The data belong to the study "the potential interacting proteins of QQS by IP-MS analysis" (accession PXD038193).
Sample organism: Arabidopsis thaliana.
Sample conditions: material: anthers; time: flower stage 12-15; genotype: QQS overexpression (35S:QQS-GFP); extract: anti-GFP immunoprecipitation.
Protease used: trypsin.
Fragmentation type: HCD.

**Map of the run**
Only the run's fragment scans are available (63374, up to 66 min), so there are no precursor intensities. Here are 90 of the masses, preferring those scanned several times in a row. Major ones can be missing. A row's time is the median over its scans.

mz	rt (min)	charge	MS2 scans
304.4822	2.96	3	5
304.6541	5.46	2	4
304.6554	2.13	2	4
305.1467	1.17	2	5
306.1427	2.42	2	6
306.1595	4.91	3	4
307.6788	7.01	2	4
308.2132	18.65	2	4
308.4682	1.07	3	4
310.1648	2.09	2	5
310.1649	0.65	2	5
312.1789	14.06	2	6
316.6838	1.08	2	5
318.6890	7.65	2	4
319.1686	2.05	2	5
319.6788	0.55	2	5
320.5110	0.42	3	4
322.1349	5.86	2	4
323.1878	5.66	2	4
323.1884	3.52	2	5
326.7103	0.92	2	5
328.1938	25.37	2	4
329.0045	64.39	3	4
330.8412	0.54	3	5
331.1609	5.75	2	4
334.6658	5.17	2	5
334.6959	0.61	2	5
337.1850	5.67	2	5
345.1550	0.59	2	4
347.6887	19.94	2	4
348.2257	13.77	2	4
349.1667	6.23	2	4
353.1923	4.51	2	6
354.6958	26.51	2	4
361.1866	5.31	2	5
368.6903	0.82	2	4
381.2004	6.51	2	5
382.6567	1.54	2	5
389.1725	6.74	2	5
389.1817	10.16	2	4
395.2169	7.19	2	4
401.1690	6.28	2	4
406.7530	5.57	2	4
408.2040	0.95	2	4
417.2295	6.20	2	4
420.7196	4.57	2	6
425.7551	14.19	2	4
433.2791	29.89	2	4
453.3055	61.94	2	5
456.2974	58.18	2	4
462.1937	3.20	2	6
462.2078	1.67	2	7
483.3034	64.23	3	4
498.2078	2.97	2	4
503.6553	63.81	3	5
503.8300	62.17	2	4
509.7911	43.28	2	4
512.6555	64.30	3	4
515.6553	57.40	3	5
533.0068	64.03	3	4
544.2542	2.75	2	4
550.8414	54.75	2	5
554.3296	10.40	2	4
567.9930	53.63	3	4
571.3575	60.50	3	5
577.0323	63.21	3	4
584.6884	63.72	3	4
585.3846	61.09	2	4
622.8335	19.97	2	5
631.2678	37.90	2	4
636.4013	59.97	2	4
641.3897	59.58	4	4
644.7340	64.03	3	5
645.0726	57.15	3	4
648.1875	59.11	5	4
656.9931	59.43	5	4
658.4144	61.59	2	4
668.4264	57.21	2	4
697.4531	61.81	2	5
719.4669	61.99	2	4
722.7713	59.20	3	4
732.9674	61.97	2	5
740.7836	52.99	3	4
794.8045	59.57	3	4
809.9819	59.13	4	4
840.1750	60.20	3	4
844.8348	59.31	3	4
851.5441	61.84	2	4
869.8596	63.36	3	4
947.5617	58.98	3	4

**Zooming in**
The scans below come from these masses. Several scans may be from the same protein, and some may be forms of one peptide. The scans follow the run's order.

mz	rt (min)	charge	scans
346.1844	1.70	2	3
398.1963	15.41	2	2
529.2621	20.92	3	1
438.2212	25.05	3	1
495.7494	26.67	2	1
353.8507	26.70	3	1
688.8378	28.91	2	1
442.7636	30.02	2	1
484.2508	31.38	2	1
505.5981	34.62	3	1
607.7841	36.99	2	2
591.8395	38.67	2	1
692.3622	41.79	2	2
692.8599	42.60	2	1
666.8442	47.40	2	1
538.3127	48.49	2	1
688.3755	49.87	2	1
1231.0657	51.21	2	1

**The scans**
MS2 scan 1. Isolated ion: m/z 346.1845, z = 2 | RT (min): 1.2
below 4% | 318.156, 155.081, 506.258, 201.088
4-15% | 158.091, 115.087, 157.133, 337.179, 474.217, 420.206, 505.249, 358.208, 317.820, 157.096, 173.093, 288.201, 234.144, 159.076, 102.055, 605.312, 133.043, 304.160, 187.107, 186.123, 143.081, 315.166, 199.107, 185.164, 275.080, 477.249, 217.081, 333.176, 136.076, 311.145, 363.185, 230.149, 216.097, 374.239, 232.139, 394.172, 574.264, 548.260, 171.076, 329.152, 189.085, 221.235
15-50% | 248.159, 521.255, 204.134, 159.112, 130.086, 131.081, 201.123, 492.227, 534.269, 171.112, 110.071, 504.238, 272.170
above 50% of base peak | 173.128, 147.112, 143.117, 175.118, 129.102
Candidate: GLTSEGK 0.85
From: Large ribosomal subunit protein eL15z (RPL15A, O23515) (or a close relative)
Annotated peaks: 102.055 E immonium, 129.102 y1-H2O, 130.086 y1-NH3, 143.117 a2, 147.112 y1, 171.112 b2, 186.123 y2-H2O, 187.107 y2-NH3, 204.134 y2, 315.166 y3-H2O, 333.176 y3, 337.179 precursor-H2O^2, 420.206 y4, 521.255 y5

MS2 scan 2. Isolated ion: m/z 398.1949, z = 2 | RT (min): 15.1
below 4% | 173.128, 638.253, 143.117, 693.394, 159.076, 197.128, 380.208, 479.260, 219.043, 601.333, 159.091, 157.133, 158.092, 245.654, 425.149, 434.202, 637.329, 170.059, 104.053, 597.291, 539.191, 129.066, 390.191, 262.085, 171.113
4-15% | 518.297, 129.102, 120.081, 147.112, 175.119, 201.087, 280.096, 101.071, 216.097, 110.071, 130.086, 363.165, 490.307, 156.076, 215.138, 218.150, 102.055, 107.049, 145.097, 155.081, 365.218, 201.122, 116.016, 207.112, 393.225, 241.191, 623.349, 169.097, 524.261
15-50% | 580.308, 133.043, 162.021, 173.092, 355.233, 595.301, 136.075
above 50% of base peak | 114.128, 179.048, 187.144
Candidate: AEAMAFR 0.90
From: DNA repair RAD52-like protein 1, mitochondrial (RAD52-1, Q9FVV7)
Annotated peaks: 102.055 E immonium, 104.053 M immonium, 120.081 F immonium, 158.092 y1-NH3, 173.092 a2, 175.119 y1, 201.087 b2, 393.225 y3, 524.261 y4, 595.301 y5

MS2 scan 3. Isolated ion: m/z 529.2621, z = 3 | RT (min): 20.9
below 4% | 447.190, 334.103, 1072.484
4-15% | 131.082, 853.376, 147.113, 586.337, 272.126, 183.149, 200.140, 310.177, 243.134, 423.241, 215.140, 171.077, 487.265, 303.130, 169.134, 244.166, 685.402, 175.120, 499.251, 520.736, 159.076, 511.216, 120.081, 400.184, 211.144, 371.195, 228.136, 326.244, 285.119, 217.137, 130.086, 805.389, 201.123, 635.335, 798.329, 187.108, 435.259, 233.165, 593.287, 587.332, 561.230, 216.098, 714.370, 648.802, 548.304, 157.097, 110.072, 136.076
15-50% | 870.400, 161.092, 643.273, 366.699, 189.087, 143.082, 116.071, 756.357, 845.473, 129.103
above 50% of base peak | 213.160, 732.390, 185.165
Candidate: SAIELSTSDYDKEK 0.90
From: Chaperonin CPN60, mitochondrial (CPN60, P29197)
Annotated peaks: 129.103 y1-H2O, 130.086 y1-NH3, 131.082 a2, 136.076 Y immonium, 147.113 y1, 159.076 b2, 244.166 a3, 593.287 y10^2, 648.802 y11-H2O^2, 1072.484 y9

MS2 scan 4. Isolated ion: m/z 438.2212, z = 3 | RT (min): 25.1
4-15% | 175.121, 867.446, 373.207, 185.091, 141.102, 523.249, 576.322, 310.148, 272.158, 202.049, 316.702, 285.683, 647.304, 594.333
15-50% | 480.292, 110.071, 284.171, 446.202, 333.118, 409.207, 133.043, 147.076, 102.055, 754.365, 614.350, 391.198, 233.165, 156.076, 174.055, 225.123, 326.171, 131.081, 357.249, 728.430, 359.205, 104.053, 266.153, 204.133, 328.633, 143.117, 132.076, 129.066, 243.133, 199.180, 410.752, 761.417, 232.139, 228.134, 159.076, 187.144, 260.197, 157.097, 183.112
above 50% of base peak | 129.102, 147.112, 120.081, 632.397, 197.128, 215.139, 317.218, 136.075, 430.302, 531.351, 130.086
Candidate: INW[Dioxidation]IC[Carbamidomethyl]NPVHK 0.90
From: Large ribosomal subunit protein eL15z (RPL15A, O23515) (or a close relative)
Annotated peaks: 110.071 H immonium, 129.102 y1-H2O, 130.086 y1-NH3, 133.043 C(cam) immonium, 147.112 y1, 228.134 b2, 232.139 y4-NH3^2, 284.171 y2, 446.202 b3, 480.292 y4, 594.333 y5, 754.365 y6, 867.446 y7

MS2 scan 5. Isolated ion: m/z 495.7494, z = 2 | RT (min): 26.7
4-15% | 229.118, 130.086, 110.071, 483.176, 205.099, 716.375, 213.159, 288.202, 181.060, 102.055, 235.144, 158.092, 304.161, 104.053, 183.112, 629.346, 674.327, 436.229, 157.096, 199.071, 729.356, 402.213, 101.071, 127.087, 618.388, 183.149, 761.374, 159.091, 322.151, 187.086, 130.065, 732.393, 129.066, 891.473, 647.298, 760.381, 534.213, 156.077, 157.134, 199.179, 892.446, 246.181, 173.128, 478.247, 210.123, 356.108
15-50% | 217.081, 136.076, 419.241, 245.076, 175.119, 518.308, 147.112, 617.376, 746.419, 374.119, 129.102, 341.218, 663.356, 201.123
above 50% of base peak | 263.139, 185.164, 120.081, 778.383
Candidate: DEEVVPFR 0.99
From: Protein ACTIVITY OF BC1 COMPLEX KINASE 1, chloroplastic (ABC1K1, Q8RWG1)
Annotated peaks: 102.055 E immonium, 120.081 F immonium, 158.092 y1-NH3, 175.119 y1, 217.081 a2, 245.076 b2, 356.108 b3-H2O, 374.119 b3, 402.213 y3-NH3, 419.241 y3, 518.308 y4, 617.376 y5, 746.419 y6
Probable co-eluting peptide: VIDNINFR (2+), giving 213.159 b2, 436.229 y3, 663.356 y5, 778.383 y6, 891.473 y7

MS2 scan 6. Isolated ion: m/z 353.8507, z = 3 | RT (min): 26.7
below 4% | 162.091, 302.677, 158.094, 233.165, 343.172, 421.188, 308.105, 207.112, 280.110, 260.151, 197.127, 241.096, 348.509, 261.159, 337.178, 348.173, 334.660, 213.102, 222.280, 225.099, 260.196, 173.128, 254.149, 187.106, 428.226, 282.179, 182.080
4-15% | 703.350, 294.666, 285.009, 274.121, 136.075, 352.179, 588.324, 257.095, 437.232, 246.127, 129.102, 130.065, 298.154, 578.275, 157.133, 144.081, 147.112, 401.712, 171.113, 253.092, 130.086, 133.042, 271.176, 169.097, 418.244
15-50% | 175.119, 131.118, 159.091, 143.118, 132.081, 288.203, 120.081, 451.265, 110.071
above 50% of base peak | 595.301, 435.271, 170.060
Candidate: WAVDHYIR 0.99
From: Universal stress protein PHOS32 (PHOS32, Q8VYN9) (or a close relative)
Annotated peaks: 110.071 H immonium, 136.075 Y immonium, 158.094 y1-NH3, 159.091 W immonium, 175.119 y1, 271.176 y2-NH3, 288.203 y2, 294.666 y4^2, 343.172 y5-H2O^2, 348.173 precursor-NH3^3, 348.509 precursor-NH3^3 isotope, 352.179 y5^2, 401.712 y6^2, 428.226 y7-H2O^2, 437.232 y7^2, 451.265 y3, 588.324 y4, 703.350 y5

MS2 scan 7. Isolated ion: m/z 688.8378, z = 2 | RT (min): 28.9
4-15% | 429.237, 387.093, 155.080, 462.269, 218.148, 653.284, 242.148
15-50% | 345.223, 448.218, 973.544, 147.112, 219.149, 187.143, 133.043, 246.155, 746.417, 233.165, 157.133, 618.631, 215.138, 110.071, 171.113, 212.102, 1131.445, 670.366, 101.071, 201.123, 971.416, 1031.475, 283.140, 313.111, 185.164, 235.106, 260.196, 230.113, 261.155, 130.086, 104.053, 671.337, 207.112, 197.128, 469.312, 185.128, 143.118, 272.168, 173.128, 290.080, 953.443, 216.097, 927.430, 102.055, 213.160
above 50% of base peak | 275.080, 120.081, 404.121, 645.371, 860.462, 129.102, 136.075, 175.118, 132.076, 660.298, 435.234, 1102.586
Candidate: NC[Carbamidomethyl]EINTPLPYR 0.99
From: UPF0725 protein At1g23960 (At1g23960, Q8RXM6)
Annotated peaks: 102.055 E immonium, 133.043 C(cam) immonium, 136.075 Y immonium, 175.118 y1, 275.080 b2, 387.093 b3-NH3, 404.121 b3, 435.234 y3, 645.371 y5, 746.417 y6, 860.462 y7, 973.544 y8, 1102.586 y9

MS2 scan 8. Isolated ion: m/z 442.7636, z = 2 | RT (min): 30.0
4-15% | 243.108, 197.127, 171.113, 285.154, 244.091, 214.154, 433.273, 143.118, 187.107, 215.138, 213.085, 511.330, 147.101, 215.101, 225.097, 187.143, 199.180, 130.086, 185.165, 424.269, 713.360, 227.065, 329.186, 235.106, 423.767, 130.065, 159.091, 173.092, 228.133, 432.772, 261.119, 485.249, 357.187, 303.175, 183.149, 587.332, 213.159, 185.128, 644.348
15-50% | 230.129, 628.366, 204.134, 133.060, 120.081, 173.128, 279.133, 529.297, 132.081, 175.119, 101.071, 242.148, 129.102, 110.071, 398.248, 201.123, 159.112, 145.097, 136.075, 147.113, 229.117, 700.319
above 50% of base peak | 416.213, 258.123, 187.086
Candidate: IGVQIIQN 0.80
From: Chaperonin CPN60, mitochondrial (CPN60, P29197) (or a close relative), if the peptide is right
Annotated peaks: 101.071 Q immonium, 133.060 y1, 143.118 a2, 171.113 b2, 243.108 y2-H2O, 244.091 y2-NH3, 261.119 y2

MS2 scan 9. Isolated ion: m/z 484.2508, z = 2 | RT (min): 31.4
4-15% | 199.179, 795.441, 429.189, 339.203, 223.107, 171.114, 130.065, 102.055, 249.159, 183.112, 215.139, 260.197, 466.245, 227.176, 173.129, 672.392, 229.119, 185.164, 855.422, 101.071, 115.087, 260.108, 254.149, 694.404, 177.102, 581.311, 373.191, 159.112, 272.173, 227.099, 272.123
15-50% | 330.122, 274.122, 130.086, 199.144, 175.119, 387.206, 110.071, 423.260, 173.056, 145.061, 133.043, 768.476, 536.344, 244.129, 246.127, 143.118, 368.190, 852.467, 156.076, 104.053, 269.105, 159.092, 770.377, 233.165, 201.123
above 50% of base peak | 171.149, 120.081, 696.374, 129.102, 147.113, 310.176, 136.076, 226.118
Candidate: N[Deamidated]GVC[Carbamidomethyl]LLYK 0.99
From: Trafficking protein particle complex subunit (At1g51160, A0A384KVJ5)
Annotated peaks: 129.102 y1-H2O, 130.086 y1-NH3, 133.043 C(cam) immonium, 136.076 Y immonium, 145.061 a2, 147.113 y1, 173.056 b2, 244.129 a3, 272.123 b3, 310.176 y2, 373.191 int. VC[Carbamidomethyl]L, 387.206 int. C[Carbamidomethyl]LL, 423.260 y3, 536.344 y4, 696.374 y5, 795.441 y6, 852.467 y7

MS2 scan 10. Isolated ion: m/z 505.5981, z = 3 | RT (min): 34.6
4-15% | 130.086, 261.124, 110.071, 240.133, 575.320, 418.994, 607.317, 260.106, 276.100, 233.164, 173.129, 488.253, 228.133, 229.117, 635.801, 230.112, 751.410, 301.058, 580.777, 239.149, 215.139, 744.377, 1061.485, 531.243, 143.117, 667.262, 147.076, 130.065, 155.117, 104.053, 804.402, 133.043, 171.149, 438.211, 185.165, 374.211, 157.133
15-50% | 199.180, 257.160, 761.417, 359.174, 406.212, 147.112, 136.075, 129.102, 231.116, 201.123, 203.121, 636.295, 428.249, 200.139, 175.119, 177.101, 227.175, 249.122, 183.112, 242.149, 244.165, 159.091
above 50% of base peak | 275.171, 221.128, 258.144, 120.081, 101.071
Candidate: ILQVADMHFANGAK 0.99
From: Probable inactive purple acid phosphatase 29 (PAP29, Q9FMK9)
Annotated peaks: 101.071 Q immonium, 104.053 M immonium, 110.071 H immonium, 120.081 F immonium, 129.102 y1-H2O, 130.086 y1-NH3, 147.112 y1, 199.180 a2, 200.139 y2-H2O, 201.123 y2-NH3, 227.175 b2, 257.160 y3-H2O, 258.144 y3-NH3, 275.171 y3, 438.211 y8^2, 531.243 y10^2, 580.777 y11^2, 607.317 y6, 635.801 y12-H2O^2, 636.295 y12-NH3^2, 744.377 y7, 1061.485 y10

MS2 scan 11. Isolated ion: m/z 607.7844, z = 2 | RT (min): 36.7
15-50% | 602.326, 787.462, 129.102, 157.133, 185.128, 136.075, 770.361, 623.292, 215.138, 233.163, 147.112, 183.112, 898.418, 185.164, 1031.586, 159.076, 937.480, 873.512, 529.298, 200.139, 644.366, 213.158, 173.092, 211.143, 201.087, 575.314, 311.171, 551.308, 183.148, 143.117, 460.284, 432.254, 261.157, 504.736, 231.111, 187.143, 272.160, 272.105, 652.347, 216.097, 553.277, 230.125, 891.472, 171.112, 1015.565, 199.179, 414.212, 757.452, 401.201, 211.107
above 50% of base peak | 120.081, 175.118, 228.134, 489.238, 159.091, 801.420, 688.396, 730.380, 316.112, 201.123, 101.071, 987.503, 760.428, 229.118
Candidate: TSQQFWFDR 0.99
From: Probable inactive purple acid phosphatase 29 (PAP29, Q9FMK9)
Annotated peaks: 101.071 Q immonium, 120.081 F immonium, 159.091 W immonium, 175.118 y1, 504.736 y7-H2O^2, 623.292 y4, 770.361 y5, 898.418 y6
Probable co-eluting peptide: LNWAQLGAGER (2+), giving 228.134 b2, 414.212 b3, 602.326 y6, 730.380 y7, 801.420 y8, 987.503 y9

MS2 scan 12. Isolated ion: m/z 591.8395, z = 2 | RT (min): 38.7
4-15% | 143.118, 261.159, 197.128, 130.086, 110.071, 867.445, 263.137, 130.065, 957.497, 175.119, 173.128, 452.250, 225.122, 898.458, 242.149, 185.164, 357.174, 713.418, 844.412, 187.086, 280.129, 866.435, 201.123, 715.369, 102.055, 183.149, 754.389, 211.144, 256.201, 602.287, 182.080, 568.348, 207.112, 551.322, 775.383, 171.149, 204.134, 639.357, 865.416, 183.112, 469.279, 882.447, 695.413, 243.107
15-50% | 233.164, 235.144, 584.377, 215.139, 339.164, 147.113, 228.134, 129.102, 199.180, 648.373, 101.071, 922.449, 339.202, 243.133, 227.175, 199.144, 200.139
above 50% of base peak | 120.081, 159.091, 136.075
Candidate: ELNLEPLQVK 0.99
From: Homeobox-leucine zipper protein HDG2 (HDG2, Q94C37)
Annotated peaks: 101.071 Q immonium, 102.055 a1, 129.102 y1-H2O, 130.086 y1-NH3, 147.113 y1, 215.139 a2, 225.122 b2-H2O, 243.133 b2, 339.164 b3-H2O, 357.174 b3, 452.250 b4-H2O, 584.377 y5, 695.413 y6-H2O, 713.418 y6

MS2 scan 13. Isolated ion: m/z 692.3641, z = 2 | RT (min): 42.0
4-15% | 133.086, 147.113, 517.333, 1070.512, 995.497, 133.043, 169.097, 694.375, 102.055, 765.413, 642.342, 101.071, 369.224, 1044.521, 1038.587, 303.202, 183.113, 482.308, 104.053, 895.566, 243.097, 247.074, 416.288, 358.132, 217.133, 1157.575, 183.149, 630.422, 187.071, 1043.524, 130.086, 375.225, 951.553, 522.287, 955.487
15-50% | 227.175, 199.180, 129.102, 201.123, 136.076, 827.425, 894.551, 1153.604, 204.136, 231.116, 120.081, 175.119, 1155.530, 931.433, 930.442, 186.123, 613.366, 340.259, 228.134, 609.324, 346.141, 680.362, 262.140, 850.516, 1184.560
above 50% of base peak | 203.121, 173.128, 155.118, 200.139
Candidate: VMDSTGYLTLVGK 0.99
From: UPF0725 protein At1g23960 (At1g23960, Q8RXM6)
Annotated peaks: 104.053 M immonium, 129.102 y1-H2O, 130.086 y1-NH3, 136.076 Y immonium, 147.113 y1, 186.123 y2-H2O, 203.121 a2, 204.136 y2, 231.116 b2, 303.202 y3, 346.141 b3, 416.288 y4, 517.333 y5, 630.422 y6, 850.516 y8, 951.553 y9, 1038.587 y10, 1153.604 y11
Probable co-eluting peptide: LILISSNC[Carbamidomethyl]PPLR (2+), giving 175.119 y1, 227.175 b2, 340.259 b3, 482.308 y4, 642.342 y5, 930.442 y8

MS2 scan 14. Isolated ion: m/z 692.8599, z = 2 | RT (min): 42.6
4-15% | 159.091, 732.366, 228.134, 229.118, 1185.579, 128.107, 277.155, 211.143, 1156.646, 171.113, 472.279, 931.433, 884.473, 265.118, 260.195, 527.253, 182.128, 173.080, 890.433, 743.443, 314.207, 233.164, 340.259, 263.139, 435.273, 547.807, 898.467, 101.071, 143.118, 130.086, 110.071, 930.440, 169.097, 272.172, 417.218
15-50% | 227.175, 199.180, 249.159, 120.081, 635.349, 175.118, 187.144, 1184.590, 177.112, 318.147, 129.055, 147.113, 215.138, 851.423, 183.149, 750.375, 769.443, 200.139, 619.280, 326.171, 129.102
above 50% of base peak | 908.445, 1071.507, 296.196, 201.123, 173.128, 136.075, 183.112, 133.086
Candidate: VTLYGTDAEIFR 0.99
From: DNA repair RAD52-like protein 1, mitochondrial (RAD52-1, Q9FVV7)
Annotated peaks: 120.081 F immonium, 136.075 Y immonium, 173.128 a2, 175.118 y1, 183.112 b2-H2O, 187.144 int. TL-CO, 201.123 b2, 215.138 int. TL, 249.159 int. LY-CO, 277.155 int. LY, 296.196 b3-H2O, 314.207 b3, 435.273 y3, 527.253 y9-H2O^2, 851.423 y7, 890.433 y8-H2O, 908.445 y8, 1071.507 y9, 1184.590 y10

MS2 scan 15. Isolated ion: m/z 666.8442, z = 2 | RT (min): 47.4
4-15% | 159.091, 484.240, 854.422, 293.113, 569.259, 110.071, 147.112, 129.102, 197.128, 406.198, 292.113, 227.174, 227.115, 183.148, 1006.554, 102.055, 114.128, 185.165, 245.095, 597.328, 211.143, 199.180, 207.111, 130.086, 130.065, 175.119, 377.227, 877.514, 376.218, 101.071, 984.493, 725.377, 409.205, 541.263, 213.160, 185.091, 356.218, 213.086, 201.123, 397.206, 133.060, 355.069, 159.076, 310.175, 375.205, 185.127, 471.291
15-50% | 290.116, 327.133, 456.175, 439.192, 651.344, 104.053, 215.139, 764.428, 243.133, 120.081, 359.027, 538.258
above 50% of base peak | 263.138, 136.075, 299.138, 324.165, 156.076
Candidate: YYEIILVDPAH 0.99
From: Large ribosomal subunit protein eL15z (RPL15A, O23515) (or a close relative)
Annotated peaks: 102.055 E immonium, 110.071 H immonium, 136.075 Y immonium, 156.076 y1, 185.091 int. DP-CO, 185.165 int. LV-CO, 199.180 int. II-CO, 213.086 int. DP, 213.160 int. LV, 215.139 int. EI-CO, 227.115 y2, 227.174 int. II, 243.133 int. EI, 293.113 int. YE, 299.138 a2, 324.165 y3, 327.133 b2, 356.218 int. EII, 406.198 int. YEI, 439.192 y4, 456.175 b3, 538.258 y5, 541.263 a4, 569.259 b4, 651.344 y6, 764.428 y7, 877.514 y8, 1006.554 y9

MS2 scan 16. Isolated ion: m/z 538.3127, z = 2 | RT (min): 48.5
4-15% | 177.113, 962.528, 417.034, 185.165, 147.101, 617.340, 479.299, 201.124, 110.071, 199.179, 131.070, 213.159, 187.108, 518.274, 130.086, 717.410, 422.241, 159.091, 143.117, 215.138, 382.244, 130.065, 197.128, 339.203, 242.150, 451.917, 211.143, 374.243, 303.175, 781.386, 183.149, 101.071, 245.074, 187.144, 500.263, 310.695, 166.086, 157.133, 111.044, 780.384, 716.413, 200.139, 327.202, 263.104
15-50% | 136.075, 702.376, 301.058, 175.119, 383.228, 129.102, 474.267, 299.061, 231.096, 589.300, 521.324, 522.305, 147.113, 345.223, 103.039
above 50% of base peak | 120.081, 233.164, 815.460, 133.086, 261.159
Candidate: LFLLDEGIR 0.99
From: Protein ACTIVITY OF BC1 COMPLEX KINASE 1, chloroplastic (ABC1K1, Q8RWG1)
Annotated peaks: 120.081 F immonium, 175.119 y1, 233.164 a2, 261.159 b2, 345.223 y3, 374.243 b3, 474.267 y4, 702.376 y6, 815.460 y7, 962.528 y8

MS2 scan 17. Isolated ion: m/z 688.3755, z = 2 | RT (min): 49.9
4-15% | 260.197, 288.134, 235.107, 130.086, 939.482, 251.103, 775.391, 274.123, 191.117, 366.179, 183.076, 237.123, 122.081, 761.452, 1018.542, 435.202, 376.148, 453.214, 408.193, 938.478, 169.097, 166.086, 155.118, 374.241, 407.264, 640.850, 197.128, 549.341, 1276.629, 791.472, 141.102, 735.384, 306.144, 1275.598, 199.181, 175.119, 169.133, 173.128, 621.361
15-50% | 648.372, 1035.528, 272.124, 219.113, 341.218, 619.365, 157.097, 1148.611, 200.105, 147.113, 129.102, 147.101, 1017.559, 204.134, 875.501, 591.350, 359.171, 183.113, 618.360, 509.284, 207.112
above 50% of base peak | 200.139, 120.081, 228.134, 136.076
Candidate: NLLC[Carbamidomethyl]NLGPSFIK 0.99
From: Protein ACTIVITY OF BC1 COMPLEX KINASE 1, chloroplastic (ABC1K1, Q8RWG1)
Annotated peaks: 120.081 F immonium, 129.102 y1-H2O, 130.086 y1-NH3, 147.113 y1, 200.139 a2, 207.112 int. SF-CO, 228.134 b2, 235.107 int. SF, 260.197 y2, 274.123 int. LC[Carbamidomethyl], 341.218 b3, 407.264 y3, 591.350 y5, 648.372 y6, 761.452 y7, 875.501 y8, 1035.528 y9, 1148.611 y10

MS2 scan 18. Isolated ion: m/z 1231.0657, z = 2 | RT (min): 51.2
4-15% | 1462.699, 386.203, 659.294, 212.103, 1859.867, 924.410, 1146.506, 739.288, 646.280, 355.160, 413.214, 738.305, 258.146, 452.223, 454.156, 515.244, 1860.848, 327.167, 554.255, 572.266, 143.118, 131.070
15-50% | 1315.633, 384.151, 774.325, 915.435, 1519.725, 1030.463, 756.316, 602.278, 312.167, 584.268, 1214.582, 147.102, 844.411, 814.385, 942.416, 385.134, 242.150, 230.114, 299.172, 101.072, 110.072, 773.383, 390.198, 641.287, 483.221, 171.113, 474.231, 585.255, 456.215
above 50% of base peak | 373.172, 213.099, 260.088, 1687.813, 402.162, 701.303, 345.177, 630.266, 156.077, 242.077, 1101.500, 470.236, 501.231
Candidate: DSGLQTGDPAGFTLADTLAC[Carbamidomethyl]GTVGH 0.99
From: Photosystem I reaction center subunit psaK, chloroplastic (PSAK, Q9SUI5)
Annotated peaks: 101.072 Q immonium, 110.072 H immonium, 143.118 int. GL-CO, 156.077 y1, 171.113 int. GL, 212.103 int. QT-H2O, 213.099 y2, 230.114 int. QT, 242.077 b3-H2O, 242.150 int. LQ, 258.146 int. SGL, 260.088 b3, 299.172 int. GLQ, 312.167 y3, 345.177 a4, 355.160 b4-H2O, 373.172 b4, 386.203 int. SGLQ, 402.162 int. QTGD, 413.214 y4, 452.223 y5-H2O, 470.236 y5, 483.221 b5-H2O, 501.231 b5, 584.268 b6-H2O, 585.255 b6-NH3, 602.278 b6, 630.266 y6, 641.287 b7-H2O, 659.294 b7, 701.303 y7, 756.316 b8-H2O, 774.325 b8, 814.385 y8, 844.411 y17^2, 915.435 y9, 924.410 b10-H2O, 942.416 b10, 1030.463 y10, 1101.500 y11, 1146.506 b12, 1214.582 y12, 1315.633 y13, 1462.699 y14, 1519.725 y15, 1687.813 y17, 1859.867 y19

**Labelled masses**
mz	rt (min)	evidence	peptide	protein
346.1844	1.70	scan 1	GLTSEGK	RPL15A (or a close relative)
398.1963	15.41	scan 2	AEAMAFR	RAD52-1
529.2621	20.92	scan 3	SAIELSTSDYDKEK	CPN60
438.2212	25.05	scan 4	INW[Dioxidation]IC[Carbamidomethyl]NPVHK	RPL15A (or a close relative)
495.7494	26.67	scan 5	DEEVVPFR	ABC1K1
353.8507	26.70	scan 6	WAVDHYIR	PHOS32 (or a close relative)
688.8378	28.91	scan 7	NC[Carbamidomethyl]EINTPLPYR	At1g23960
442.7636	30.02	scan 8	IGVQIIQN (uncertain)	CPN60 (or a close relative), if the peptide is right
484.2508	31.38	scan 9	N[Deamidated]GVC[Carbamidomethyl]LLYK	Trafficking protein particle complex subunit (A0A384KVJ5)
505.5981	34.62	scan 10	ILQVADMHFANGAK	PAP29
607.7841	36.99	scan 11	TSQQFWFDR	PAP29
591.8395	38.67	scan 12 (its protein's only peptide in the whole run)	ELNLEPLQVK	HDG2 (rests on one peptide)
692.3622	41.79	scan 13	VMDSTGYLTLVGK	At1g23960
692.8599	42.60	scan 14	VTLYGTDAEIFR	RAD52-1
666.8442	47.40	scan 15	YYEIILVDPAH	RPL15A (or a close relative)
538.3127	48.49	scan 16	LFLLDEGIR	ABC1K1
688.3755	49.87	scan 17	NLLC[Carbamidomethyl]NLGPSFIK	ABC1K1
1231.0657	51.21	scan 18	DSGLQTGDPAGFTLADTLAC[Carbamidomethyl]GTVGH	PSAK

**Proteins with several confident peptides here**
- Scans 1, 4 and 15: 3 peptides of Large ribosomal subunit protein eL15z (RPL15A, O23515). These scans cover residues 129-139, 148-157 and 163-169 of its 204 residues. Each could also come from a close relative.
- Scans 2 and 14: 2 peptides of DNA repair RAD52-like protein 1, mitochondrial (RAD52-1, Q9FVV7). These scans cover residues 121-132 and 152-158 of its 176 residues.
- Scans 5, 16 and 17: 3 peptides of Protein ACTIVITY OF BC1 COMPLEX KINASE 1, chloroplastic (ABC1K1, Q8RWG1). These scans cover residues 159-166, 172-183 and 613-621 of its 682 residues.
- Scans 7 and 13: 2 peptides of UPF0725 protein At1g23960 (At1g23960, Q8RXM6). These scans cover residues 45-55 and 278-290 of its 302 residues.
- Scans 10 and 11: 2 peptides of Probable inactive purple acid phosphatase 29 (PAP29, Q9FMK9). These scans cover residues 49-62 and 219-227 of its 389 residues.